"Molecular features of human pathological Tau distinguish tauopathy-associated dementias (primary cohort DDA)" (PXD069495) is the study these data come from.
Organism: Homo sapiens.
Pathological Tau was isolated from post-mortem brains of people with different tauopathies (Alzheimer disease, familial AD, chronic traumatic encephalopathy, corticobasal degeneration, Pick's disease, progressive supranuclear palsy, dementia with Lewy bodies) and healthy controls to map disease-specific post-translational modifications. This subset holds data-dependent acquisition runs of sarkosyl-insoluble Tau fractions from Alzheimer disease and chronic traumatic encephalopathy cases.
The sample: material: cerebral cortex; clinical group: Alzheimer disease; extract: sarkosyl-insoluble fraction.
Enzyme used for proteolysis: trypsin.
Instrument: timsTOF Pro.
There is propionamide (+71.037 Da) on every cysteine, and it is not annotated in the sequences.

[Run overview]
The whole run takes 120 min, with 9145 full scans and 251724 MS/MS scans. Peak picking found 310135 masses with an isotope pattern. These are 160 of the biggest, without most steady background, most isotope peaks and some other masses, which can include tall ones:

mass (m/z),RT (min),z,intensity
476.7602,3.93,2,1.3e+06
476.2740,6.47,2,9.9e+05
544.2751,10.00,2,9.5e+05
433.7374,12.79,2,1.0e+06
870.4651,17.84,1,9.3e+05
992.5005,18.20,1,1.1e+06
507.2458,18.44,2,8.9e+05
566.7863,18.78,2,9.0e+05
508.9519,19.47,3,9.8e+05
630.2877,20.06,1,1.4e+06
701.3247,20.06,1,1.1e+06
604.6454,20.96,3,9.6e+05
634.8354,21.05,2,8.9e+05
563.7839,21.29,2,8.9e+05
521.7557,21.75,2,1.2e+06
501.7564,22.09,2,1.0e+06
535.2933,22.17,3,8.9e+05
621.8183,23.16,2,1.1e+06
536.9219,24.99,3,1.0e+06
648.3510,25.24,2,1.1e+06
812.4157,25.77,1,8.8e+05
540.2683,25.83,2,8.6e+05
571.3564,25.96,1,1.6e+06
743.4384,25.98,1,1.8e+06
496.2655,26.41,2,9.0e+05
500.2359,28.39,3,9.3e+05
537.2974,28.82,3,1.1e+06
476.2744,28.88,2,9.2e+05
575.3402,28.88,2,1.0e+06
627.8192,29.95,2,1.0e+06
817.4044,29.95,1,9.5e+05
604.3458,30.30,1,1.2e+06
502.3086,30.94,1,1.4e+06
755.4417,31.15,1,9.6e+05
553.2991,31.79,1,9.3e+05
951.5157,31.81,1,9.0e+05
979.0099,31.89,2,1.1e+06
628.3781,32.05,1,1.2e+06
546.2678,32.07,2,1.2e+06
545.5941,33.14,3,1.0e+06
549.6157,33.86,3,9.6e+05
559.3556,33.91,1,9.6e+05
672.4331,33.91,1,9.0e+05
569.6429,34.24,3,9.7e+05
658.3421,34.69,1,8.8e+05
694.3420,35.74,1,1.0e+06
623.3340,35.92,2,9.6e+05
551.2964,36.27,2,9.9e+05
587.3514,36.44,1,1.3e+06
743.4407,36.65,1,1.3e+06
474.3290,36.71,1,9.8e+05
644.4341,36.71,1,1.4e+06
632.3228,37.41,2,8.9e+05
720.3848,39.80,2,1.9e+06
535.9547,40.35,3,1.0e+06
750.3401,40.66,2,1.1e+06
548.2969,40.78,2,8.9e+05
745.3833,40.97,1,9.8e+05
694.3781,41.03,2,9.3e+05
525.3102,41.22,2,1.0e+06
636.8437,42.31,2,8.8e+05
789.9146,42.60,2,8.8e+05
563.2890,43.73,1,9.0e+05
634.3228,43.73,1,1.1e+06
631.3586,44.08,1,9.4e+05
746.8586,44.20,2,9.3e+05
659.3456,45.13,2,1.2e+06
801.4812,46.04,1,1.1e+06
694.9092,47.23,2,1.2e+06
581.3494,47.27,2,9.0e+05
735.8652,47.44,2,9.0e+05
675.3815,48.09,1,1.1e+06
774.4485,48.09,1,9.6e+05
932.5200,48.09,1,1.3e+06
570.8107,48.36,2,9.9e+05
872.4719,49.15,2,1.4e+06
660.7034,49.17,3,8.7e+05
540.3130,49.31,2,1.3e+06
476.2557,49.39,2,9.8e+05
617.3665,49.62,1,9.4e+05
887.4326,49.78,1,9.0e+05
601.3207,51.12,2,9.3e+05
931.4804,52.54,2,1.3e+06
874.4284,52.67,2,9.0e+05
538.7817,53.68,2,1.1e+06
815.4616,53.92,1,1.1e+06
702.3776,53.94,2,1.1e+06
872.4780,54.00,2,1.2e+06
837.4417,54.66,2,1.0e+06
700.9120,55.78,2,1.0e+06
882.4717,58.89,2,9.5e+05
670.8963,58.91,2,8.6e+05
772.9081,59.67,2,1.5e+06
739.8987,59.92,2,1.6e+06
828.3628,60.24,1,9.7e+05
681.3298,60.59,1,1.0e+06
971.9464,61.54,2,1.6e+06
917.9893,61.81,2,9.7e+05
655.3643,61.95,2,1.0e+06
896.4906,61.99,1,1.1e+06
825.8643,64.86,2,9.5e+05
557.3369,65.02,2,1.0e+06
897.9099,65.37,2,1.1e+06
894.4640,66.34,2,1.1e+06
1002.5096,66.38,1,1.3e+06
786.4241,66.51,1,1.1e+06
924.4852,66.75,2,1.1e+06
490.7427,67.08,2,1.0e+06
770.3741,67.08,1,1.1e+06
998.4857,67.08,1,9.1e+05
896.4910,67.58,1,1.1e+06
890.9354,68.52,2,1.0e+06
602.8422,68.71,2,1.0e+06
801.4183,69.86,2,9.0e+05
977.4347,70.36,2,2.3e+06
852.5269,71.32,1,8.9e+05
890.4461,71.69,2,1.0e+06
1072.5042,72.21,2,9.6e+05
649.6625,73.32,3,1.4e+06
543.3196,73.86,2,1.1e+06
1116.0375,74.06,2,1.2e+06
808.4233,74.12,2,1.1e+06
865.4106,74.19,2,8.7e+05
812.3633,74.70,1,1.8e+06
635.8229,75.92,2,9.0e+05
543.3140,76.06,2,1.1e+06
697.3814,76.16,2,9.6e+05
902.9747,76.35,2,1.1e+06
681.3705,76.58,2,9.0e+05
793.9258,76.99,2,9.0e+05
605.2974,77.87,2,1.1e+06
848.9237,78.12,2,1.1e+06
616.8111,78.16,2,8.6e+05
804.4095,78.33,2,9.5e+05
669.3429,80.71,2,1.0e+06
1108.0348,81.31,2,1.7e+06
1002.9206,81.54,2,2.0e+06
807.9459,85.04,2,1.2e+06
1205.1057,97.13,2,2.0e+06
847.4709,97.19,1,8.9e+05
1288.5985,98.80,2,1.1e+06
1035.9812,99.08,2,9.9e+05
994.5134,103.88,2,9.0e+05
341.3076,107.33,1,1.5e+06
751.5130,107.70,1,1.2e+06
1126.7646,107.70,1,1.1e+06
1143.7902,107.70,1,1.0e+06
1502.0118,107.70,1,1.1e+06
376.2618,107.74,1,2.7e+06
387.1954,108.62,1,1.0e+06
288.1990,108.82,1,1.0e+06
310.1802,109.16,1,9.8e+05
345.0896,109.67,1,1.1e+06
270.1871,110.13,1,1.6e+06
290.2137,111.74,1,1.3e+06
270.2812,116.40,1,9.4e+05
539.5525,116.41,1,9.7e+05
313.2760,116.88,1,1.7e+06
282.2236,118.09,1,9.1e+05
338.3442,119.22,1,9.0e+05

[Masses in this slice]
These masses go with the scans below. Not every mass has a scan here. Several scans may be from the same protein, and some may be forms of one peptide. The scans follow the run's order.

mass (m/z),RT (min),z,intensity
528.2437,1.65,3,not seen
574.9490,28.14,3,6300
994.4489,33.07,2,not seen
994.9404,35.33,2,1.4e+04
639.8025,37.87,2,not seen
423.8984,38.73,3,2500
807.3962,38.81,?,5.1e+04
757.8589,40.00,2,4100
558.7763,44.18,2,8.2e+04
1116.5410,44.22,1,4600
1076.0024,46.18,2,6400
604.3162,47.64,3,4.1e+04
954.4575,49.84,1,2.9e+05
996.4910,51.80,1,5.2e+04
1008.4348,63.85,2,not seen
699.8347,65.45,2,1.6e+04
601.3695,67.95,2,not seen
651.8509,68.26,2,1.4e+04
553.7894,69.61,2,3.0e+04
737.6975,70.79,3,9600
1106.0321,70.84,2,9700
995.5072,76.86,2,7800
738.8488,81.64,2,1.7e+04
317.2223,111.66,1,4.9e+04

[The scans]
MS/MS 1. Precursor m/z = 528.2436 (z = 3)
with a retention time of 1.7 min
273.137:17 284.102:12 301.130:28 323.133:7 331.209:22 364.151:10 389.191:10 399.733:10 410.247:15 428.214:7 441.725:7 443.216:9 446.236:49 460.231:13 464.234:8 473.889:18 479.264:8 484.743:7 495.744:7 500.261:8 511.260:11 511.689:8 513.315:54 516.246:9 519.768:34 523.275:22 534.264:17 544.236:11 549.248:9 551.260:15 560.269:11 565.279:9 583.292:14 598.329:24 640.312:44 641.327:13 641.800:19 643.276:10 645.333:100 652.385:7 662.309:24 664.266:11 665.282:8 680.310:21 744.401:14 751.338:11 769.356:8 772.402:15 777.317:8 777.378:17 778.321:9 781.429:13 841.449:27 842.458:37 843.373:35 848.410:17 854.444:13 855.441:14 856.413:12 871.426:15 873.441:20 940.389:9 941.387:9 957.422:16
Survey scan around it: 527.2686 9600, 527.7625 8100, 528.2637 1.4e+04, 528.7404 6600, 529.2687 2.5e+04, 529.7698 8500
Peptide: YHYEAAAHGHDGVR
Match confidence: 99%
Annotated peaks:
273.137:17(a2) 284.102:12(?) 301.130:28(b2) 323.133:7(?) 331.209:22(y3) 364.151:10(YEA internal) 389.191:10(y7++) 399.733:10(?) 410.247:15(?) 428.214:7(?) 441.725:7(?) 443.216:9(?) 446.236:49(y4) 460.231:13(y9++) 464.234:8(?) 473.889:18(y13+++) 479.264:8(?) 484.743:7(?) 495.744:7(y10++) 500.261:8(?) 511.260:11(?) 511.689:8(?) 513.315:54(?) 516.246:9(?) 519.768:34(?) 523.275:22(?) 534.264:17(?) 544.236:11(?) 549.248:9(?) 551.260:15(y11-H2O++) 560.269:11(y11++) 565.279:9(y5-H2O) 583.292:14(y5) 598.329:24(?) 640.312:44(y6) 641.327:13(?) 641.800:19(y12++) 643.276:10(?) 645.333:100(?) 652.385:7(?) 662.309:24(?) 664.266:11(b5) 665.282:8(?) 680.310:21(?) 744.401:14(?) 751.338:11(?) 769.356:8(?) 772.402:15(?) 777.317:8(?) 777.378:17(y7) 778.321:9(?) 781.429:13(?) 841.449:27(?) 842.458:37(?) 843.373:35(?) 848.410:17(y8) 854.444:13(?) 855.441:14(?) 856.413:12(?) 871.426:15(?) 873.441:20(?) 940.389:9(?) 941.387:9(?) 957.422:16(?)

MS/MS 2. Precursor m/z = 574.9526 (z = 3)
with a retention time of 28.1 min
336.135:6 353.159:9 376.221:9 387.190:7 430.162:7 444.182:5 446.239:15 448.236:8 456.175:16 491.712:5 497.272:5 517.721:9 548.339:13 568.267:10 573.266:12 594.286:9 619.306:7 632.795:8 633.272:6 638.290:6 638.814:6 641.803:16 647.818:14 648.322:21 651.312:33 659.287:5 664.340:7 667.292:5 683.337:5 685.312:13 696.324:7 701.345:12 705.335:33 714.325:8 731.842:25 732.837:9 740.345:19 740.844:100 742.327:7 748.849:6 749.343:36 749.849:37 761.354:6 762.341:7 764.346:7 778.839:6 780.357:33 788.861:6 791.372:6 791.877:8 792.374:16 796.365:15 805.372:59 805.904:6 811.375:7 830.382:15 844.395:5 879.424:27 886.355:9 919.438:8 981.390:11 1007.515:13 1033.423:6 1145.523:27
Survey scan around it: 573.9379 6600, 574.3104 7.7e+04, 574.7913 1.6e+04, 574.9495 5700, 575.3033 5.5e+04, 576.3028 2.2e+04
Peptide: LEADGTEKVEGSMTQK
Match confidence: 99%
Annotated peaks:
336.135:6(?) 353.159:9(?) 376.221:9(y3) 387.190:7(?) 430.162:7(?) 444.182:5(?) 446.239:15(?) 448.236:8(?) 456.175:16(?) 491.712:5(?) 497.272:5(?) 517.721:9(?) 548.339:13(?) 568.267:10(?) 573.266:12(?) 594.286:9(y5) 619.306:7(y11++) 632.795:8(?) 633.272:6(?) 638.290:6(?) 638.814:6(y12-H2O++) 641.803:16(?) 647.818:14(y12++) 648.322:21(y12++ isotope) 651.312:33(y6) 659.287:5(?) 664.340:7(?) 667.292:5(?) 683.337:5(?) 685.312:13(?) 696.324:7(y13-H2O++) 701.345:12(?) 705.335:33(y13++) 714.325:8(?) 731.842:25(y14-H2O++) 732.837:9(?) 740.345:19(?) 740.844:100(y14++) 742.327:7(?) 748.849:6(?) 749.343:36(?) 749.849:37(?) 761.354:6(?) 762.341:7(y7-H2O) 764.346:7(?) 778.839:6(?) 780.357:33(y7) 788.861:6(b15++) 791.372:6(?) 791.877:8(?) 792.374:16(?) 796.365:15(y15-H2O++) 805.372:59(y15++) 805.904:6(?) 811.375:7(?) 830.382:15(?) 844.395:5(b8) 879.424:27(y8) 886.355:9(?) 919.438:8(?) 981.390:11(?) 1007.515:13(y9) 1033.423:6(?) 1145.523:27(?)

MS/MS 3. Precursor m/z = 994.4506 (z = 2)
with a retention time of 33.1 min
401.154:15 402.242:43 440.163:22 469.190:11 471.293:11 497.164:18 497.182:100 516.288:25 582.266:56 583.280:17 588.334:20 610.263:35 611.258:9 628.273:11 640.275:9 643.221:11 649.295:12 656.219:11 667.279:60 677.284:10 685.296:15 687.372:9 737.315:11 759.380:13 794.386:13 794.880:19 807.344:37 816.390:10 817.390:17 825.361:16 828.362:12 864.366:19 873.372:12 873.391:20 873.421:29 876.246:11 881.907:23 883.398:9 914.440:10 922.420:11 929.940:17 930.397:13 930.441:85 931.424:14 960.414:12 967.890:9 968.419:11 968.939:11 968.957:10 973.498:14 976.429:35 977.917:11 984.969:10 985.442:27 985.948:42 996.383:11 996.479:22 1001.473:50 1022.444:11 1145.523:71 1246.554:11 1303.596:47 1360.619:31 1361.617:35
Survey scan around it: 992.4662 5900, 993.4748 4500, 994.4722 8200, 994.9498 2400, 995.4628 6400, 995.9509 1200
Peptide: EPCGGLGGTGSAGGGGDANGGLR
Match confidence: 99%
Annotated peaks:
401.154:15(b3) 402.242:43(y4) 440.163:22(b4-H2O) 469.190:11(?) 471.293:11(?) 497.164:18(?) 497.182:100(b5-H2O) 516.288:25(y5) 582.266:56(?) 583.280:17(?) 588.334:20(?) 610.263:35(b6-H2O) 611.258:9(?) 628.273:11(b6) 640.275:9(?) 643.221:11(?) 649.295:12(?) 656.219:11(?) 667.279:60(b7-H2O) 677.284:10(?) 685.296:15(b7) 687.372:9(?) 737.315:11(?) 759.380:13(y8) 794.386:13(y20++) 794.880:19(y20++ isotope) 807.344:37(?) 816.390:10(y9) 817.390:17(?) 825.361:16(b9-H2O) 828.362:12(?) 864.366:19(?) 873.372:12(?) 873.391:20(?) 873.421:29(y10) 876.246:11(?) 881.907:23(?) 883.398:9(?) 914.440:10(?) 922.420:11(?) 929.940:17(y22++) 930.397:13(?) 930.441:85(y11) 931.424:14(?) 960.414:12(?) 967.890:9(?) 968.419:11(?) 968.939:11(?) 968.957:10(?) 973.498:14(?) 976.429:35(?) 977.917:11(?) 984.969:10(?) 985.442:27(precursor-H2O++) 985.948:42(precursor-NH3++) 996.383:11(?) 996.479:22(?) 1001.473:50(y12) 1022.444:11(?) 1145.523:71(y14) 1246.554:11(y15) 1303.596:47(y16) 1360.619:31(y17) 1361.617:35(y17 isotope)

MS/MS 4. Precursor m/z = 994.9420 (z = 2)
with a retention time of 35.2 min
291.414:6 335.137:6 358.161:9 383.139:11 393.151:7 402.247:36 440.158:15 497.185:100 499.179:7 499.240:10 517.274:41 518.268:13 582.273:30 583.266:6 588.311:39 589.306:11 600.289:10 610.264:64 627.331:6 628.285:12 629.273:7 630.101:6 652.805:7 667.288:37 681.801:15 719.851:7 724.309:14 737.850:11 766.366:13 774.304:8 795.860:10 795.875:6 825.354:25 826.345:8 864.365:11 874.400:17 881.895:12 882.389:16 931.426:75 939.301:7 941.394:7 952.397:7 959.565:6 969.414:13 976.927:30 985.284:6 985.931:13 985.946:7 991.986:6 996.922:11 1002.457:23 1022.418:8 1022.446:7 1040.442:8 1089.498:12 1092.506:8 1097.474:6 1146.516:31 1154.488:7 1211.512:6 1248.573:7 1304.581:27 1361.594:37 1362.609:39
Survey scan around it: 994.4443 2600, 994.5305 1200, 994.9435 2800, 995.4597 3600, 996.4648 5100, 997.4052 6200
Compared with scan 3, this peptide measures about 0.98 Da heavier. Recurring here: scan 3's b6 and y4. Moved by the same mass: scan 3's y5 to 517.274, y10 to 874.400, y11 to 931.426, y12 to 1002.457, y14 to 1146.516.
Peptide: EPCGGLGGTGSAGGGGDAN[Deamidated]GGLR
Match confidence: 99%
Annotated peaks:
291.414:6(?) 335.137:6(?) 358.161:9(?) 383.139:11(b3-H2O) 393.151:7(?) 402.247:36(y4) 440.158:15(b4-H2O) 497.185:100(b5-H2O) 499.179:7(?) 499.240:10(?) 517.274:41(y5) 518.268:13(?) 582.273:30(?) 583.266:6(?) 588.311:39(y6) 589.306:11(?) 600.289:10(?) 610.264:64(b6-H2O) 627.331:6(?) 628.285:12(b6) 629.273:7(?) 630.101:6(?) 652.805:7(y16++) 667.288:37(b7-H2O) 681.801:15(?) 719.851:7(?) 724.309:14(b8-H2O) 737.850:11(y18++) 766.366:13(y19++) 774.304:8(?) 795.860:10(?) 795.875:6(?) 825.354:25(b9-H2O) 826.345:8(?) 864.365:11(?) 874.400:17(y10) 881.895:12(y21++) 882.389:16(b10-H2O) 931.426:75(y11) 939.301:7(?) 941.394:7(?) 952.397:7(?) 959.565:6(?) 969.414:13(b11-H2O) 976.927:30(?) 985.284:6(?) 985.931:13(precursor-H2O++) 985.946:7(?) 991.986:6(?) 996.922:11(?) 1002.457:23(y12) 1022.418:8(?) 1022.446:7(?) 1040.442:8(b12-H2O) 1089.498:12(y13) 1092.506:8(?) 1097.474:6(b13-H2O) 1146.516:31(y14) 1154.488:7(b14-H2O) 1211.512:6(b15-H2O) 1248.573:7(?) 1304.581:27(y16) 1361.594:37(y17) 1362.609:39(y17 isotope)

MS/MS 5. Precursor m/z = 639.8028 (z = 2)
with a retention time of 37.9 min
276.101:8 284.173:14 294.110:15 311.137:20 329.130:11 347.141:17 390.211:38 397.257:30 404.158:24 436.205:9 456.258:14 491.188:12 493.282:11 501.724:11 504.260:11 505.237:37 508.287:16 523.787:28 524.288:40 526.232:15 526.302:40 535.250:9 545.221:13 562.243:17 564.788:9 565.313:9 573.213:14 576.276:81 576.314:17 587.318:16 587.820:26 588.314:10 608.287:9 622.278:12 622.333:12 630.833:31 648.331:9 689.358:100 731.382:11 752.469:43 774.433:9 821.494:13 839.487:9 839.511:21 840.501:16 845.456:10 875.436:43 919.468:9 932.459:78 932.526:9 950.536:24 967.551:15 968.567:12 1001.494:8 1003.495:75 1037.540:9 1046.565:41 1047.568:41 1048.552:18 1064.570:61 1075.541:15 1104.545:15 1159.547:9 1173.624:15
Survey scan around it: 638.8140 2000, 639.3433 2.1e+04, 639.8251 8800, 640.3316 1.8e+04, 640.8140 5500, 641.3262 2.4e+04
Peptide: CTAGWLADGSAR
Match confidence: 99%
Annotated peaks:
276.101:8(b2) 284.173:14(?) 294.110:15(?) 311.137:20(?) 329.130:11(b3-H2O) 347.141:17(b3) 390.211:38(y4) 397.257:30(?) 404.158:24(b4) 436.205:9(?) 456.258:14(?) 491.188:12(?) 493.282:11(?) 501.724:11(?) 504.260:11(?) 505.237:37(y5) 508.287:16(?) 523.787:28(?) 524.288:40(?) 526.232:15(?) 526.302:40(?) 535.250:9(?) 545.221:13(?) 562.243:17(?) 564.788:9(?) 565.313:9(?) 573.213:14(?) 576.276:81(y6) 576.314:17(?) 587.318:16(?) 587.820:26(?) 588.314:10(?) 608.287:9(?) 622.278:12(?) 622.333:12(?) 630.833:31(?) 648.331:9(?) 689.358:100(y7) 731.382:11(?) 752.469:43(?) 774.433:9(?) 821.494:13(?) 839.487:9(?) 839.511:21(?) 840.501:16(?) 845.456:10(?) 875.436:43(y8) 919.468:9(?) 932.459:78(y9) 932.526:9(?) 950.536:24(?) 967.551:15(?) 968.567:12(?) 1001.494:8(?) 1003.495:75(y10) 1037.540:9(?) 1046.565:41(?) 1047.568:41(?) 1048.552:18(?) 1064.570:61(?) 1075.541:15(?) 1104.545:15(y11) 1159.547:9(?) 1173.624:15(?)

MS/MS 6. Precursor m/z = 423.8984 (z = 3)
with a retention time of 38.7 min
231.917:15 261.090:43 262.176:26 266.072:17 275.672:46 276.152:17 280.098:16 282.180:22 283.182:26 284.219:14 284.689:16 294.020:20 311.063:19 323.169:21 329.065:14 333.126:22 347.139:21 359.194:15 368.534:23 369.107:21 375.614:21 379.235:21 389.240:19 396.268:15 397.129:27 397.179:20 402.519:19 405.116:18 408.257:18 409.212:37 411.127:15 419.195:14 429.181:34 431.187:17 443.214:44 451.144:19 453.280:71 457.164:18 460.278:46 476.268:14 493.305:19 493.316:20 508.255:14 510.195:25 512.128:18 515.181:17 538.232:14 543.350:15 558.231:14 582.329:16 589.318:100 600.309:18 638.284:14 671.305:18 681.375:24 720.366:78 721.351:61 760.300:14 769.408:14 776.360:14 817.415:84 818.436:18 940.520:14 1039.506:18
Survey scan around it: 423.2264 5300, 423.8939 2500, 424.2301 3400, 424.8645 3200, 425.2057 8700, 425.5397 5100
Peptide: GKGPLPMEAIEK
Match confidence: 99%
Annotated peaks:
231.917:15(?) 261.090:43(?) 262.176:26(?) 266.072:17(?) 275.672:46(b6++) 276.152:17(y2) 280.098:16(?) 282.180:22(?) 283.182:26(?) 284.219:14(?) 284.689:16(?) 294.020:20(?) 311.063:19(?) 323.169:21(b4-NH3) 329.065:14(?) 333.126:22(?) 347.139:21(?) 359.194:15(?) 368.534:23(?) 369.107:21(?) 375.614:21(?) 379.235:21(?) 389.240:19(y3) 396.268:15(?) 397.129:27(?) 397.179:20(?) 402.519:19(?) 405.116:18(?) 408.257:18(?) 409.212:37(y7++) 411.127:15(?) 419.195:14(?) 429.181:34(PMEA internal) 431.187:17(?) 443.214:44(EAIE internal) 451.144:19(?) 453.280:71(b5) 457.164:18(?) 460.278:46(y4) 476.268:14(?) 493.305:19(?) 493.316:20(?) 508.255:14(?) 510.195:25(?) 512.128:18(?) 515.181:17(?) 538.232:14(?) 543.350:15(?) 558.231:14(?) 582.329:16(?) 589.318:100(y5) 600.309:18(?) 638.284:14(?) 671.305:18(PMEAIE internal) 681.375:24(b7) 720.366:78(y6) 721.351:61(?) 760.300:14(?) 769.408:14(?) 776.360:14(?) 817.415:84(y7) 818.436:18(?) 940.520:14(?) 1039.506:18(?)

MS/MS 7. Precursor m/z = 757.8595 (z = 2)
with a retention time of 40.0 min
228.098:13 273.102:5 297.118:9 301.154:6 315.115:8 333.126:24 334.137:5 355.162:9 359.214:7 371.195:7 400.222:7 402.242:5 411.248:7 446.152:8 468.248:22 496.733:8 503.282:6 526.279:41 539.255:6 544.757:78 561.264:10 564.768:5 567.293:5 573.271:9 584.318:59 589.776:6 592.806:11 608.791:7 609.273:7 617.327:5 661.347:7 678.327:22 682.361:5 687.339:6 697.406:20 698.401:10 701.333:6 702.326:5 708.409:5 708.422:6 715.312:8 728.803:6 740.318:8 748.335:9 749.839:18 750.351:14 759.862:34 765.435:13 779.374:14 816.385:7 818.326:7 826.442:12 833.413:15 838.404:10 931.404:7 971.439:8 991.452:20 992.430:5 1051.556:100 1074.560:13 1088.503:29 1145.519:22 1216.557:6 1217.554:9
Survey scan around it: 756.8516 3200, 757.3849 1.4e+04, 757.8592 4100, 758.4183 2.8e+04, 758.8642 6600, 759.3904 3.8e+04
Peptide: ACSMPQELPQSPR
Match confidence: 90%
Annotated peaks:
228.098:13(?) 273.102:5(?) 297.118:9(?) 301.154:6(?) 315.115:8(b3-H2O) 333.126:24(b3) 334.137:5(?) 355.162:9(PQE internal) 359.214:7(?) 371.195:7(?) 400.222:7(?) 402.242:5(?) 411.248:7(?) 446.152:8(b4-H2O) 468.248:22(PQEL internal) 496.733:8(?) 503.282:6(?) 526.279:41(y9++) 539.255:6(?) 544.757:78(?) 561.264:10(?) 564.768:5(?) 567.293:5(y5-NH3) 573.271:9(?) 584.318:59(y5) 589.776:6(?) 592.806:11(?) 608.791:7(?) 609.273:7(?) 617.327:5(?) 661.347:7(?) 678.327:22(?) 682.361:5(?) 687.339:6(?) 697.406:20(y6) 698.401:10(?) 701.333:6(?) 702.326:5(?) 708.409:5(?) 708.422:6(?) 715.312:8(?) 728.803:6(?) 740.318:8(?) 748.335:9(?) 749.839:18(?) 750.351:14(?) 759.862:34(?) 765.435:13(?) 779.374:14(?) 816.385:7(?) 818.326:7(b7) 826.442:12(y7) 833.413:15(?) 838.404:10(?) 931.404:7(b8) 971.439:8(?) 991.452:20(?) 992.430:5(?) 1051.556:100(y9) 1074.560:13(?) 1088.503:29(?) 1145.519:22(?) 1216.557:6(?) 1217.554:9(?)
Likely interfering peptide: GEIAGPPDTPYEGGR (2+), giving 371.195 is b4 | 678.327 is y6 | 779.374 is y7 | 991.452 is y9 | 1088.503 is y10 | 1145.519 is y11 | 1216.557 is y12

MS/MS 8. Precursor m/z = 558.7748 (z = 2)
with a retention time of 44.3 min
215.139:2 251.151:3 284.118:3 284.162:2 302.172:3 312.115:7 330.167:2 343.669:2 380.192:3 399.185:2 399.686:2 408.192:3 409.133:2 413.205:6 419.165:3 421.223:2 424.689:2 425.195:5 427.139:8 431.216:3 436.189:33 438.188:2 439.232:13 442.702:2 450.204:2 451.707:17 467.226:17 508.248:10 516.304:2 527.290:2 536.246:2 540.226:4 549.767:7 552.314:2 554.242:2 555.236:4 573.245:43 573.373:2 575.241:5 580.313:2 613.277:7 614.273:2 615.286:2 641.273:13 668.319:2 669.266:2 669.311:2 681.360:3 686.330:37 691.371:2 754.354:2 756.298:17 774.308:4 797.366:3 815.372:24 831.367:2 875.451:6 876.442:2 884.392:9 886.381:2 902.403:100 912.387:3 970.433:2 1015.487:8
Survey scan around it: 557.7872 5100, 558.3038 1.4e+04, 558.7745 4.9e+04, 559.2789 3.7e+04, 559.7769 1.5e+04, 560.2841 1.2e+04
Peptide: FYKIECDK
Match confidence: 85%
Close rivals: something else (prob. 15%)
Annotated peaks:
215.139:2(?) 251.151:3(?) 284.118:3(?) 284.162:2(?) 302.172:3(?) 312.115:7(?) 330.167:2(?) 343.669:2(?) 380.192:3(?) 399.185:2(?) 399.686:2(?) 408.192:3(?) 409.133:2(?) 413.205:6(?) 419.165:3(y3-NH3) 421.223:2(b3-H2O) 424.689:2(?) 425.195:5(?) 427.139:8(?) 431.216:3(?) 436.189:33(y3) 438.188:2(?) 439.232:13(b3) 442.702:2(?) 450.204:2(?) 451.707:17(?) 467.226:17(?) 508.248:10(?) 516.304:2(?) 527.290:2(?) 536.246:2(?) 540.226:4(?) 549.767:7(precursor-H2O++) 552.314:2(b4) 554.242:2(?) 555.236:4(?) 573.245:43(?) 573.373:2(?) 575.241:5(?) 580.313:2(?) 613.277:7(?) 614.273:2(?) 615.286:2(?) 641.273:13(?) 668.319:2(?) 669.266:2(?) 669.311:2(?) 681.360:3(b5) 686.330:37(?) 691.371:2(?) 754.354:2(?) 756.298:17(?) 774.308:4(?) 797.366:3(?) 815.372:24(?) 831.367:2(?) 875.451:6(?) 876.442:2(?) 884.392:9(?) 886.381:2(?) 902.403:100(?) 912.387:3(?) 970.433:2(b7) 1015.487:8(?)

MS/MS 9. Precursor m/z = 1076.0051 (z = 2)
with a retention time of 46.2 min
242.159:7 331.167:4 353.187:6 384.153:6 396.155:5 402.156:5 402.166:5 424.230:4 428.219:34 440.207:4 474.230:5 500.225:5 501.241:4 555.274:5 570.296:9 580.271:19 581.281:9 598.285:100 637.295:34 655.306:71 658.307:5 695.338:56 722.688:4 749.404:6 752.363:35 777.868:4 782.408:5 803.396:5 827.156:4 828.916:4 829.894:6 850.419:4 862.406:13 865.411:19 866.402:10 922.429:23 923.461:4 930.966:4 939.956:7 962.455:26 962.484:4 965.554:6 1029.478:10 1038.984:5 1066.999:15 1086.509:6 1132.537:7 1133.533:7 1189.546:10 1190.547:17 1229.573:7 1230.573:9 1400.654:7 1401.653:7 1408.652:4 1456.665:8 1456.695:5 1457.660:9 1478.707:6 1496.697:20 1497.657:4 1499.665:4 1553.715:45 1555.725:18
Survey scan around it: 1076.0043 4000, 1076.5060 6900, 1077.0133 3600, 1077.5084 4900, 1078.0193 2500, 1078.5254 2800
Peptide: none found

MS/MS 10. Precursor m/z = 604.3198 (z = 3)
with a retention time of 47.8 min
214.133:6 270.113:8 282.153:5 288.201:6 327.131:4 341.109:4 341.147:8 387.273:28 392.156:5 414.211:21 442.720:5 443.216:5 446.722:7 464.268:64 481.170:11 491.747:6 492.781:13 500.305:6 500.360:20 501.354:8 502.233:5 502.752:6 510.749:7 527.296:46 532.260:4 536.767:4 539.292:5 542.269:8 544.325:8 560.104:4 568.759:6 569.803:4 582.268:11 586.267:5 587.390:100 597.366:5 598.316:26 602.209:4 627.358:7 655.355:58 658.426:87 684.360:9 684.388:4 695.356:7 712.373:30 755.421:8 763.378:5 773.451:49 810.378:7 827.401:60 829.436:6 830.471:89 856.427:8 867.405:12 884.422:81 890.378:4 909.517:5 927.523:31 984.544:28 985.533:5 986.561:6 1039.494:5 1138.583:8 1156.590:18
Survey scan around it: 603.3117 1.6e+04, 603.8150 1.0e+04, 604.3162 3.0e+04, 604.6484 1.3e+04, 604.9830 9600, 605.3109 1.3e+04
Peptide: GRAELQGDGPGDASLVLR
Match confidence: 99%
Annotated peaks:
214.133:6(b2) 270.113:8(?) 282.153:5(?) 288.201:6(y2) 327.131:4(GDGP internal) 341.109:4(?) 341.147:8(PGDA internal) 387.273:28(y3) 392.156:5(?) 414.211:21(b4) 442.720:5(b9++) 443.216:5(?) 446.722:7(?) 464.268:64(y9++) 481.170:11(?) 491.747:6(?) 492.781:13(y10++) 500.305:6(?) 500.360:20(y4) 501.354:8(?) 502.233:5(?) 502.752:6(?) 510.749:7(b11-H2O++) 527.296:46(b5) 532.260:4(?) 536.767:4(?) 539.292:5(?) 542.269:8(?) 544.325:8(?) 560.104:4(?) 568.759:6(b12-NH3++) 569.803:4(y12-H2O++) 582.268:11(?) 586.267:5(?) 587.390:100(y5) 597.366:5(?) 598.316:26(precursor-H2O+++) 602.209:4(?) 627.358:7(a6) 655.355:58(b6) 658.426:87(y6) 684.360:9(?) 684.388:4(?) 695.356:7(b7-NH3) 712.373:30(b7) 755.421:8(?) 763.378:5(?) 773.451:49(y7) 810.378:7(b8-NH3) 827.401:60(b8) 829.436:6(?) 830.471:89(y8) 856.427:8(a9) 867.405:12(b9-NH3) 884.422:81(b9) 890.378:4(?) 909.517:5(y9-H2O) 927.523:31(y9) 984.544:28(y10) 985.533:5(?) 986.561:6(?) 1039.494:5(?) 1138.583:8(y12-H2O) 1156.590:18(y12)

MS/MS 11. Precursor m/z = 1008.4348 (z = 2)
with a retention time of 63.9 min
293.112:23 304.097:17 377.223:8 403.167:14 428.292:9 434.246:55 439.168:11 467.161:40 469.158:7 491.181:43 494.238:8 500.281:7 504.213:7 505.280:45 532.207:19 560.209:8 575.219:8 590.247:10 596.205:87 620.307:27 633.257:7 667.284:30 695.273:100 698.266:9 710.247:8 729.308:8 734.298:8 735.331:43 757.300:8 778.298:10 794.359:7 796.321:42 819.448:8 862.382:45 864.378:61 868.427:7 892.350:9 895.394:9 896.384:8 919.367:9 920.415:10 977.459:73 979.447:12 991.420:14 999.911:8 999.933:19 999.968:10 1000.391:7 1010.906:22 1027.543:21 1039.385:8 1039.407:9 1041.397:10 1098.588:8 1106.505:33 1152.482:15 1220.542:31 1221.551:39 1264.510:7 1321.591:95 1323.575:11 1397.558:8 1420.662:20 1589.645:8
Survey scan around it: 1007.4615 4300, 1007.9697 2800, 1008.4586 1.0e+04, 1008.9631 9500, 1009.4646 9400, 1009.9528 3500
Peptide: YECEVTNELEDDAGMVK
Match confidence: 99%
Annotated peaks:
293.112:23(b2) 304.097:17(EC internal) 377.223:8(y3) 403.167:14(CEV internal) 428.292:9(?) 434.246:55(y4) 439.168:11(a3) 467.161:40(b3) 469.158:7(?) 491.181:43(?) 494.238:8(?) 500.281:7(?) 504.213:7(CEVT internal) 505.280:45(y5) 532.207:19(ECEV internal) 560.209:8(?) 575.219:8(?) 590.247:10(?) 596.205:87(b4) 620.307:27(y6) 633.257:7(?) 667.284:30(?) 695.273:100(b5) 698.266:9(?) 710.247:8(?) 729.308:8(?) 734.298:8(?) 735.331:43(y7) 757.300:8(?) 778.298:10(b6-H2O) 794.359:7(?) 796.321:42(b6) 819.448:8(?) 862.382:45(y15++) 864.378:61(y8) 868.427:7(?) 892.350:9(b7-H2O) 895.394:9(?) 896.384:8(?) 919.367:9(?) 920.415:10(?) 977.459:73(y9) 979.447:12(?) 991.420:14(?) 999.911:8(precursor-NH3++) 999.933:19(?) 999.968:10(?) 1000.391:7(?) 1010.906:22(?) 1027.543:21(?) 1039.385:8(?) 1039.407:9(b8) 1041.397:10(?) 1098.588:8(?) 1106.505:33(y10) 1152.482:15(b9) 1220.542:31(y11) 1221.551:39(y11 isotope) 1264.510:7(b10-NH3) 1321.591:95(y12) 1323.575:11(?) 1397.558:8(?) 1420.662:20(y13) 1589.645:8(?)

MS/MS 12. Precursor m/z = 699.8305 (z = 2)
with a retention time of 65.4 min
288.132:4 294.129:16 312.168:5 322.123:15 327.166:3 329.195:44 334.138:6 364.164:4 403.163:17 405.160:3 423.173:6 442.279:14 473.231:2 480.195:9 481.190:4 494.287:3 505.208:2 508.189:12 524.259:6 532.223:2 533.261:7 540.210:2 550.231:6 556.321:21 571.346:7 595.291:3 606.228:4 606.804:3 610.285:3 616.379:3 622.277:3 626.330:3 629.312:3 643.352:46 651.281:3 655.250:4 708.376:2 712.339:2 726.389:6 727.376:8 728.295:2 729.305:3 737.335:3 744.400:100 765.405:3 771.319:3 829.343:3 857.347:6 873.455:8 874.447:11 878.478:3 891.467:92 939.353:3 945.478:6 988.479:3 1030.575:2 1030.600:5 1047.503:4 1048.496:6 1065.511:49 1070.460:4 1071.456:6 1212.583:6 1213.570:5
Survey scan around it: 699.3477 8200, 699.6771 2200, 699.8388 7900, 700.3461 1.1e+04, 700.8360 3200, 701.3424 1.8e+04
Peptide: DAFCFTSNLPGR
Match confidence: 99%
Annotated peaks:
288.132:4(?) 294.129:16(FC-CO internal) 312.168:5(y3-NH3) 322.123:15(FC internal) 327.166:3(?) 329.195:44(y3) 334.138:6(b3) 364.164:4(?) 403.163:17(?) 405.160:3(CFT-H2O internal) 423.173:6(CFT internal) 442.279:14(y4) 473.231:2(?) 480.195:9(a4) 481.190:4(?) 494.287:3(?) 505.208:2(?) 508.189:12(b4) 524.259:6(y9-H2O++) 532.223:2(?) 533.261:7(y9++) 540.210:2(?) 550.231:6(?) 556.321:21(y5) 571.346:7(?) 595.291:3(?) 606.228:4(?) 606.804:3(y10++) 610.285:3(?) 616.379:3(?) 622.277:3(?) 626.330:3(y6-NH3) 629.312:3(?) 643.352:46(y6) 651.281:3(?) 655.250:4(b5) 708.376:2(?) 712.339:2(?) 726.389:6(y7-H2O) 727.376:8(y7-NH3) 728.295:2(?) 729.305:3(?) 737.335:3(?) 744.400:100(y7) 765.405:3(?) 771.319:3(?) 829.343:3(?) 857.347:6(?) 873.455:8(y8-H2O) 874.447:11(y8-NH3) 878.478:3(?) 891.467:92(y8) 939.353:3(b8-H2O) 945.478:6(?) 988.479:3(?) 1030.575:2(?) 1030.600:5(?) 1047.503:4(y9-H2O) 1048.496:6(y9-NH3) 1065.511:49(y9) 1070.460:4(b9) 1071.456:6(?) 1212.583:6(y10) 1213.570:5(?)

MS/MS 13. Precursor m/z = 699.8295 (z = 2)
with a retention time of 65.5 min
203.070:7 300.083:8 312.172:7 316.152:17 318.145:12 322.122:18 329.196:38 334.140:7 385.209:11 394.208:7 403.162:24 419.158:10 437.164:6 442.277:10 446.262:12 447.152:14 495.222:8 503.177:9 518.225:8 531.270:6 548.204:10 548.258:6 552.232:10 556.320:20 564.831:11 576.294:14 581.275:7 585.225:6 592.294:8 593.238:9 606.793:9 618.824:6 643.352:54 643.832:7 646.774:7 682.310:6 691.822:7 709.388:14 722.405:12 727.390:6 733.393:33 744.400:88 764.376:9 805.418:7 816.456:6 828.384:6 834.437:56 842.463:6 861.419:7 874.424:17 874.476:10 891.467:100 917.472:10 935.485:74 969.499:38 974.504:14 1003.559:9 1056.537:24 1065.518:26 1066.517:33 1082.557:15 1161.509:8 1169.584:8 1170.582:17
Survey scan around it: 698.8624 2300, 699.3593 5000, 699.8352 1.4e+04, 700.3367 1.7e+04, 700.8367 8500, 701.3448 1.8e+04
Same precursor as scan 12 and at about the same time. Recurring here: that scan's y3, y4, y5, y6, y7, y8, y9 and y10++.
Peptide: DAFCFTSNLPGR
Match confidence: 99%
Annotated peaks:
203.070:7(?) 300.083:8(?) 312.172:7(?) 316.152:17(?) 318.145:12(?) 322.122:18(?) 329.196:38(y3) 334.140:7(b3) 385.209:11(?) 394.208:7(?) 403.162:24(?) 419.158:10(?) 437.164:6(?) 442.277:10(y4) 446.262:12(?) 447.152:14(?) 495.222:8(?) 503.177:9(?) 518.225:8(?) 531.270:6(?) 548.204:10(?) 548.258:6(?) 552.232:10(?) 556.320:20(y5) 564.831:11(?) 576.294:14(?) 581.275:7(?) 585.225:6(?) 592.294:8(?) 593.238:9(?) 606.793:9(y10++) 618.824:6(?) 643.352:54(y6) 643.832:7(?) 646.774:7(?) 682.310:6(?) 691.822:7(?) 709.388:14(?) 722.405:12(?) 727.390:6(?) 733.393:33(?) 744.400:88(y7) 764.376:9(?) 805.418:7(?) 816.456:6(?) 828.384:6(?) 834.437:56(?) 842.463:6(?) 861.419:7(?) 874.424:17(?) 874.476:10(?) 891.467:100(y8) 917.472:10(?) 935.485:74(?) 969.499:38(?) 974.504:14(?) 1003.559:9(?) 1056.537:24(?) 1065.518:26(y9) 1066.517:33(y9 isotope) 1082.557:15(?) 1161.509:8(?) 1169.584:8(?) 1170.582:17(?)

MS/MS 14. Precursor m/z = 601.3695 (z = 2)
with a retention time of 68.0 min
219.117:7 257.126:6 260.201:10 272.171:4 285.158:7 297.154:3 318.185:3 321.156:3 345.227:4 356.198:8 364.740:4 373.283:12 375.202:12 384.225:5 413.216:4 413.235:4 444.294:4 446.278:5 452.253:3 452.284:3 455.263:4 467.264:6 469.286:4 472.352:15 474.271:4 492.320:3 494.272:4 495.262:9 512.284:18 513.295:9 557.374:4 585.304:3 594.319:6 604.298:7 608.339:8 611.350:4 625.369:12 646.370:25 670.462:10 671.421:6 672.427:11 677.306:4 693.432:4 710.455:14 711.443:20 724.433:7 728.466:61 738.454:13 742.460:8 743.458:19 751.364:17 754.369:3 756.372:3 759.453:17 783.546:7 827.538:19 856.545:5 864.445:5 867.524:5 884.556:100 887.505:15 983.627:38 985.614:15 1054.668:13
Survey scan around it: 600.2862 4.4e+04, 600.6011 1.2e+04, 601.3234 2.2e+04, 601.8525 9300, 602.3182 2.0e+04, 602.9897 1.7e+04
Peptide: FAVGVQQVLLK
Match confidence: 99%
Annotated peaks:
219.117:7(b2) 257.126:6(QQ internal) 260.201:10(y2) 272.171:4(?) 285.158:7(GVQ internal) 297.154:3(?) 318.185:3(b3) 321.156:3(?) 345.227:4(?) 356.198:8(VQQ internal) 364.740:4(y6++) 373.283:12(y3) 375.202:12(b4) 384.225:5(VGVQ internal) 413.216:4(GVQQ internal) 413.235:4(?) 444.294:4(?) 446.278:5(a5) 452.253:3(?) 452.284:3(?) 455.263:4(VQQV internal) 467.264:6(?) 469.286:4(?) 472.352:15(y4) 474.271:4(b5) 492.320:3(y9++) 494.272:4(?) 495.262:9(?) 512.284:18(?) 513.295:9(?) 557.374:4(?) 585.304:3(b6-NH3) 594.319:6(?) 604.298:7(?) 608.339:8(?) 611.350:4(?) 625.369:12(?) 646.370:25(?) 670.462:10(?) 671.421:6(?) 672.427:11(?) 677.306:4(?) 693.432:4(?) 710.455:14(?) 711.443:20(y6-NH3) 724.433:7(?) 728.466:61(y6) 738.454:13(?) 742.460:8(?) 743.458:19(?) 751.364:17(?) 754.369:3(?) 756.372:3(?) 759.453:17(?) 783.546:7(?) 827.538:19(y7) 856.545:5(?) 864.445:5(?) 867.524:5(y8-NH3) 884.556:100(y8) 887.505:15(?) 983.627:38(y9) 985.614:15(?) 1054.668:13(y10)

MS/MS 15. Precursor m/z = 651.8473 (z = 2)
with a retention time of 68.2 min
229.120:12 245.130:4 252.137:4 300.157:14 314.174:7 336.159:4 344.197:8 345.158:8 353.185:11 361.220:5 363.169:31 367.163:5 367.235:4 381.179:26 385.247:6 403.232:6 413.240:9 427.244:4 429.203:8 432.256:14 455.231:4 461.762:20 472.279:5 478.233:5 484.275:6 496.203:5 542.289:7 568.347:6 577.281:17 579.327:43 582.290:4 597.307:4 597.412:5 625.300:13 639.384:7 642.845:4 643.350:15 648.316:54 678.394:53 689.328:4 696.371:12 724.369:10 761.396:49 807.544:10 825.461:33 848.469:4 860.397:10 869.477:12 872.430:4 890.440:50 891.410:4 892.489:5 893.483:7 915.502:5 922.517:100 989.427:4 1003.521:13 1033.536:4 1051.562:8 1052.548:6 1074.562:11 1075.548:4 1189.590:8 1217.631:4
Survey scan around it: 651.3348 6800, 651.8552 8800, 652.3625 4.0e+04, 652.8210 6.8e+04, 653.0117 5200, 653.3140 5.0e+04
Peptide: LDALEIACEVR
Match confidence: 99%
Annotated peaks:
229.120:12(b2) 245.130:4(?) 252.137:4(?) 300.157:14(b3) 314.174:7(ALE internal) 336.159:4(?) 344.197:8(?) 345.158:8(?) 353.185:11(?) 361.220:5(?) 363.169:31(?) 367.163:5(?) 367.235:4(?) 381.179:26(?) 385.247:6(a4) 403.232:6(y3) 413.240:9(b4) 427.244:4(?) 429.203:8(?) 432.256:14(?) 455.231:4(?) 461.762:20(?) 472.279:5(?) 478.233:5(?) 484.275:6(?) 496.203:5(?) 542.289:7(b5) 568.347:6(?) 577.281:17(y4) 579.327:43(?) 582.290:4(?) 597.307:4(?) 597.412:5(?) 625.300:13(?) 639.384:7(?) 642.845:4(precursor-H2O++) 643.350:15(?) 648.316:54(y5) 678.394:53(?) 689.328:4(?) 696.371:12(?) 724.369:10(?) 761.396:49(y6) 807.544:10(?) 825.461:33(?) 848.469:4(?) 860.397:10(?) 869.477:12(?) 872.430:4(y7-H2O) 890.440:50(y7) 891.410:4(?) 892.489:5(?) 893.483:7(?) 915.502:5(?) 922.517:100(?) 989.427:4(?) 1003.521:13(y8) 1033.536:4(?) 1051.562:8(?) 1052.548:6(?) 1074.562:11(y9) 1075.548:4(?) 1189.590:8(y10) 1217.631:4(?)

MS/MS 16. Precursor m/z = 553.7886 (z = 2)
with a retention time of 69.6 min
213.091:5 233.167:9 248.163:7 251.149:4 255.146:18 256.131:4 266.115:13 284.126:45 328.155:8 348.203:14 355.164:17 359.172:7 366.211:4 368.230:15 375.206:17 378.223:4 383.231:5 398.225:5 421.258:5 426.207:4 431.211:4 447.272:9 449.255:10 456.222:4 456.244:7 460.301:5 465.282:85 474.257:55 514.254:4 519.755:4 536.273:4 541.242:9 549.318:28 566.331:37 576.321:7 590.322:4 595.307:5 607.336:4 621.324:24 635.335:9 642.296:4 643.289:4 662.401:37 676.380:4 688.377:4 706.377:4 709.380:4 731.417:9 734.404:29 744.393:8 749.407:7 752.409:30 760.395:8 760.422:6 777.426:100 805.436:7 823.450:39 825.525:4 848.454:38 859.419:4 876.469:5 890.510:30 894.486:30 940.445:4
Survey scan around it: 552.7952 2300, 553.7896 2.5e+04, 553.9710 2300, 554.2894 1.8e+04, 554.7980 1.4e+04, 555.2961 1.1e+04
Peptide: DPAAWTPLHV
Match confidence: 99%
Annotated peaks:
213.091:5(b2) 233.167:9(?) 248.163:7(?) 251.149:4(LH internal) 255.146:18(y2) 256.131:4(a3) 266.115:13(b3-H2O) 284.126:45(b3) 328.155:8(?) 348.203:14(PLH internal) 355.164:17(b4) 359.172:7(AWT internal) 366.211:4(?) 368.230:15(y3) 375.206:17(?) 378.223:4(?) 383.231:5(?) 398.225:5(?) 421.258:5(?) 426.207:4(?) 431.211:4(?) 447.272:9(y4-H2O) 449.255:10(TPLH internal) 456.222:4(AWTP internal) 456.244:7(?) 460.301:5(?) 465.282:85(y4) 474.257:55(?) 514.254:4(?) 519.755:4(?) 536.273:4(?) 541.242:9(b5) 549.318:28(?) 566.331:37(y5) 576.321:7(?) 590.322:4(?) 595.307:5(?) 607.336:4(?) 621.324:24(?) 635.335:9(?) 642.296:4(b6) 643.289:4(?) 662.401:37(?) 676.380:4(?) 688.377:4(?) 706.377:4(?) 709.380:4(?) 731.417:9(?) 734.404:29(y6-H2O) 744.393:8(?) 749.407:7(?) 752.409:30(y6) 760.395:8(?) 760.422:6(?) 777.426:100(?) 805.436:7(y7-H2O) 823.450:39(y7) 825.525:4(?) 848.454:38(?) 859.419:4(?) 876.469:5(y8-H2O) 890.510:30(?) 894.486:30(y8) 940.445:4(?)

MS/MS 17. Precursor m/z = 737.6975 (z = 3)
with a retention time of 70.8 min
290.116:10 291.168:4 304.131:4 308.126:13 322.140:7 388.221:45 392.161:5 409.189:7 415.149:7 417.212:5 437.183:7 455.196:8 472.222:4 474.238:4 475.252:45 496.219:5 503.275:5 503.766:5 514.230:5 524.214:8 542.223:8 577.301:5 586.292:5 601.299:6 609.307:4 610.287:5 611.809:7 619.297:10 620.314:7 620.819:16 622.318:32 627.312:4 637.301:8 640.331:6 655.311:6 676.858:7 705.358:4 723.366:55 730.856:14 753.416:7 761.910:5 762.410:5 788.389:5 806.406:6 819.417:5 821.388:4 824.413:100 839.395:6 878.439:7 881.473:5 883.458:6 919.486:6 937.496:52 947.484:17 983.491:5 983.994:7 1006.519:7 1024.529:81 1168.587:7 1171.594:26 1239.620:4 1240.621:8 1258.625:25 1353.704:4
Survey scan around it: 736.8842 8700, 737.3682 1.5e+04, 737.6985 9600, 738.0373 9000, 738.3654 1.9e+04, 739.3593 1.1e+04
Peptide: ACAEQDGILASAEQLHAAWR
Match confidence: 90%
Annotated peaks:
290.116:10(?) 291.168:4(?) 304.131:4(?) 308.126:13(?) 322.140:7(?) 388.221:45(?) 392.161:5(?) 409.189:7(?) 415.149:7(?) 417.212:5(?) 437.183:7(?) 455.196:8(?) 472.222:4(?) 474.238:4(?) 475.252:45(?) 496.219:5(?) 503.275:5(y4) 503.766:5(?) 514.230:5(?) 524.214:8(?) 542.223:8(?) 577.301:5(?) 586.292:5(?) 601.299:6(?) 609.307:4(?) 610.287:5(?) 611.809:7(y11-NH3++) 619.297:10(?) 620.314:7(y11++) 620.819:16(?) 622.318:32(?) 627.312:4(?) 637.301:8(?) 640.331:6(y5) 655.311:6(?) 676.858:7(y12++) 705.358:4(?) 723.366:55(?) 730.856:14(?) 753.416:7(y6) 761.910:5(y14++) 762.410:5(y14++ isotope) 788.389:5(?) 806.406:6(?) 819.417:5(y15++) 821.388:4(?) 824.413:100(?) 839.395:6(?) 878.439:7(?) 881.473:5(y7) 883.458:6(y16++) 919.486:6(?) 937.496:52(?) 947.484:17(?) 983.491:5(y18++) 983.994:7(y18++ isotope) 1006.519:7(?) 1024.529:81(?) 1168.587:7(y10) 1171.594:26(?) 1239.620:4(y11) 1240.621:8(?) 1258.625:25(?) 1353.704:4(?)

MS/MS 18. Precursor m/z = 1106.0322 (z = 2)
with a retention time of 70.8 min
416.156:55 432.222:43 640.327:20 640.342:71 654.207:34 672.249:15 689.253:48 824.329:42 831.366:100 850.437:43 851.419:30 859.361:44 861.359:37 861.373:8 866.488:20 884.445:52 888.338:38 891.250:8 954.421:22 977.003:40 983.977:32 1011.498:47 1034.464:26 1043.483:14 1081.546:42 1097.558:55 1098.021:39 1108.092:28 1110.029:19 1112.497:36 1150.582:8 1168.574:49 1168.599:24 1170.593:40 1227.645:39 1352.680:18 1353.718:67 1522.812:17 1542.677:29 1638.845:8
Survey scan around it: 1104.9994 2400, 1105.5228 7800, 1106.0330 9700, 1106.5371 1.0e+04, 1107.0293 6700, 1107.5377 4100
Peptide: ACAEQDGILASAEQLHAAWR
Match confidence: 90%
Annotated peaks:
416.156:55(?) 432.222:43(?) 640.327:20(y5) 640.342:71(?) 654.207:34(?) 672.249:15(?) 689.253:48(b6) 824.329:42(?) 831.366:100(a8) 850.437:43(?) 851.419:30(?) 859.361:44(b8) 861.359:37(?) 861.373:8(?) 866.488:20(?) 884.445:52(?) 888.338:38(?) 891.250:8(?) 954.421:22(b9-H2O) 977.003:40(?) 983.977:32(?) 1011.498:47(?) 1034.464:26(?) 1043.483:14(b10) 1081.546:42(y9) 1097.558:55(?) 1098.021:39(?) 1108.092:28(?) 1110.029:19(?) 1112.497:36(b11-H2O) 1150.582:8(y10-H2O) 1168.574:49(y10) 1168.599:24(?) 1170.593:40(?) 1227.645:39(?) 1352.680:18(?) 1353.718:67(?) 1522.812:17(y14) 1542.677:29(?) 1638.845:8(?)

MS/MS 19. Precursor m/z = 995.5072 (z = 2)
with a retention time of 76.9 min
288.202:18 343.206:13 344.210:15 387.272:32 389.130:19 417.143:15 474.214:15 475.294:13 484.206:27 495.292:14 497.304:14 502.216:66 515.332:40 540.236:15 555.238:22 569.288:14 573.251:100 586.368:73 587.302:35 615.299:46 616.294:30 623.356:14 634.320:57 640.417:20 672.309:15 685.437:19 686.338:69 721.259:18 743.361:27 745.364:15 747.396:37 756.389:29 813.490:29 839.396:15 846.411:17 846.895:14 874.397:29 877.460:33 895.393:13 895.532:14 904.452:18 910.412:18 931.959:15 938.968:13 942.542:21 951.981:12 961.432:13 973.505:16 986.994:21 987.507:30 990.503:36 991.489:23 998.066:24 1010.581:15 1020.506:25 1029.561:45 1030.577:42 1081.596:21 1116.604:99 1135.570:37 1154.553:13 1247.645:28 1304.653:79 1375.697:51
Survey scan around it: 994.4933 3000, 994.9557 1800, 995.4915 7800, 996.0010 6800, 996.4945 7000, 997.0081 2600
Peptide: IGDTDLAGMSSEQVAQVLR
Match confidence: 99%
Annotated peaks:
288.202:18(y2) 343.206:13(?) 344.210:15(?) 387.272:32(y3) 389.130:19(GDTD internal) 417.143:15(?) 474.214:15(?) 475.294:13(?) 484.206:27(b5-H2O) 495.292:14(?) 497.304:14(?) 502.216:66(b5) 515.332:40(y4) 540.236:15(?) 555.238:22(?) 569.288:14(?) 573.251:100(?) 586.368:73(y5) 587.302:35(a6) 615.299:46(b6) 616.294:30(?) 623.356:14(?) 634.320:57(?) 640.417:20(?) 672.309:15(?) 685.437:19(y6) 686.338:69(b7) 721.259:18(?) 743.361:27(b8) 745.364:15(?) 747.396:37(?) 756.389:29(?) 813.490:29(y7) 839.396:15(?) 846.411:17(?) 846.895:14(?) 874.397:29(b9) 877.460:33(?) 895.393:13(?) 895.532:14(?) 904.452:18(?) 910.412:18(?) 931.959:15(?) 938.968:13(y18++) 942.542:21(y8) 951.981:12(?) 961.432:13(b10) 973.505:16(?) 986.994:21(precursor-NH3++) 987.507:30(?) 990.503:36(?) 991.489:23(?) 998.066:24(?) 1010.581:15(?) 1020.506:25(?) 1029.561:45(y9) 1030.577:42(?) 1081.596:21(?) 1116.604:99(y10) 1135.570:37(?) 1154.553:13(?) 1247.645:28(y11) 1304.653:79(y12) 1375.697:51(y13)

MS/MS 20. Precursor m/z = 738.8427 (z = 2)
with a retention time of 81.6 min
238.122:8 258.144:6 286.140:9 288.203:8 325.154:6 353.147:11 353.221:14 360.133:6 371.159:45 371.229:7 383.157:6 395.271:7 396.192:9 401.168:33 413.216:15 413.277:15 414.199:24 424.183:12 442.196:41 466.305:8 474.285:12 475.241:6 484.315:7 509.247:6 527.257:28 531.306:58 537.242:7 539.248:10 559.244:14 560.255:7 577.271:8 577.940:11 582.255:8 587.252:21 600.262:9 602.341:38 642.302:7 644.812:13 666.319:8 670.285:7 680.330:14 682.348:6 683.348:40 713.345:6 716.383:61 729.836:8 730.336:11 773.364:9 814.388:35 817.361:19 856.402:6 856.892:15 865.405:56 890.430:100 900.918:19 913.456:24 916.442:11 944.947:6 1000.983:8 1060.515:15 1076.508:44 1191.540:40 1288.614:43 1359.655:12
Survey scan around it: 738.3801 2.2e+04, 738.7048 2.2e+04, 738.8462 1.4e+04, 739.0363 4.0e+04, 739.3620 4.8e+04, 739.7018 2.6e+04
Peptide: DGLDWCNAGWLR
Match confidence: 99%
Annotated peaks:
238.122:8(?) 258.144:6(a3) 286.140:9(b3) 288.203:8(y2) 325.154:6(?) 353.147:11(?) 353.221:14(?) 360.133:6(CNA internal) 371.159:45(?) 371.229:7(?) 383.157:6(b4-H2O) 395.271:7(?) 396.192:9(?) 401.168:33(b4) 413.216:15(?) 413.277:15(?) 414.199:24(?) 424.183:12(?) 442.196:41(?) 466.305:8(?) 474.285:12(y3) 475.241:6(?) 484.315:7(?) 509.247:6(?) 527.257:28(?) 531.306:58(y4) 537.242:7(?) 539.248:10(?) 559.244:14(?) 560.255:7(?) 577.271:8(?) 577.940:11(?) 582.255:8(?) 587.252:21(b5) 600.262:9(?) 602.341:38(y5) 642.302:7(?) 644.812:13(?) 666.319:8(?) 670.285:7(?) 680.330:14(?) 682.348:6(?) 683.348:40(?) 713.345:6(?) 716.383:61(y6) 729.836:8(precursor-H2O++) 730.336:11(precursor-H2O++ isotope) 773.364:9(?) 814.388:35(?) 817.361:19(?) 856.402:6(?) 856.892:15(?) 865.405:56(?) 890.430:100(y7) 900.918:19(?) 913.456:24(?) 916.442:11(?) 944.947:6(?) 1000.983:8(?) 1060.515:15(?) 1076.508:44(y8) 1191.540:40(y9) 1288.614:43(?) 1359.655:12(?)

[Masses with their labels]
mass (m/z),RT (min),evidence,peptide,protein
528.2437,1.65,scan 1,YHYEAAAHGHDGVR,HAPLN4
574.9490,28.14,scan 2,LEADGTEKVEGSMTQK,EXOC2
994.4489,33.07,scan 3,EPCGGLGGTGSAGGGGDANGGLR,HAPLN4
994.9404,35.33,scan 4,EPCGGLGGTGSAGGGGDAN[Deamidated]GGLR,HAPLN4
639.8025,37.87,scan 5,CTAGWLADGSAR,HAPLN4
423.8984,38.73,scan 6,GKGPLPMEAIEK,CC2D1A
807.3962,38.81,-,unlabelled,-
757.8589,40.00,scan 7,ACSMPQELPQSPR,MINDY1
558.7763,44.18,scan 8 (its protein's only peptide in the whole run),FYKIECDK,ZNF214 (rests on one peptide)
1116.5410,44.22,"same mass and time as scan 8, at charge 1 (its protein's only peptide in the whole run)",FYKIECDK,ZNF214 (rests on one peptide)
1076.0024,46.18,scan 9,unlabelled,-
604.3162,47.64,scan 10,GRAELQGDGPGDASLVLR,HAPLN4
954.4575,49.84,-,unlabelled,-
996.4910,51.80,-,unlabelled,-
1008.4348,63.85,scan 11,YECEVTNELEDDAGMVK,HAPLN4
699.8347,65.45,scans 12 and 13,DAFCFTSNLPGR,HAPLN4
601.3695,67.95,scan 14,FAVGVQQVLLK,IPO7
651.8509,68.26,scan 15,LDALEIACEVR,CC2D1A
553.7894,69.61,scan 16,DPAAWTPLHV,HAPLN4
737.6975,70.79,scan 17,ACAEQDGILASAEQLHAAWR,HAPLN4
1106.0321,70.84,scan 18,ACAEQDGILASAEQLHAAWR,HAPLN4
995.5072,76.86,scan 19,IGDTDLAGMSSEQVAQVLR,MPDZ
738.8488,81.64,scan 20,DGLDWCNAGWLR,HAPLN4
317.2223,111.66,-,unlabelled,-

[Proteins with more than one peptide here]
- Scans 1, 3, 4, 5, 10, 11, 12, 13, 16, 17, 18 and 20: 9 peptides of Hyaluronan and proteoglycan link protein 4 (HAPLN4, Q86UW8). These scans cover residues 70-83, 114-131, 141-157, 184-215, 228-250, 263-274, 318-329 and 393-402 of its 402 residues.
- Scans 6 and 15: 2 peptides of Coiled-coil and C2 domain-containing protein 1A (CC2D1A, Q6P1N0). These scans cover residues 64-75 and 758-768 of its 951 residues.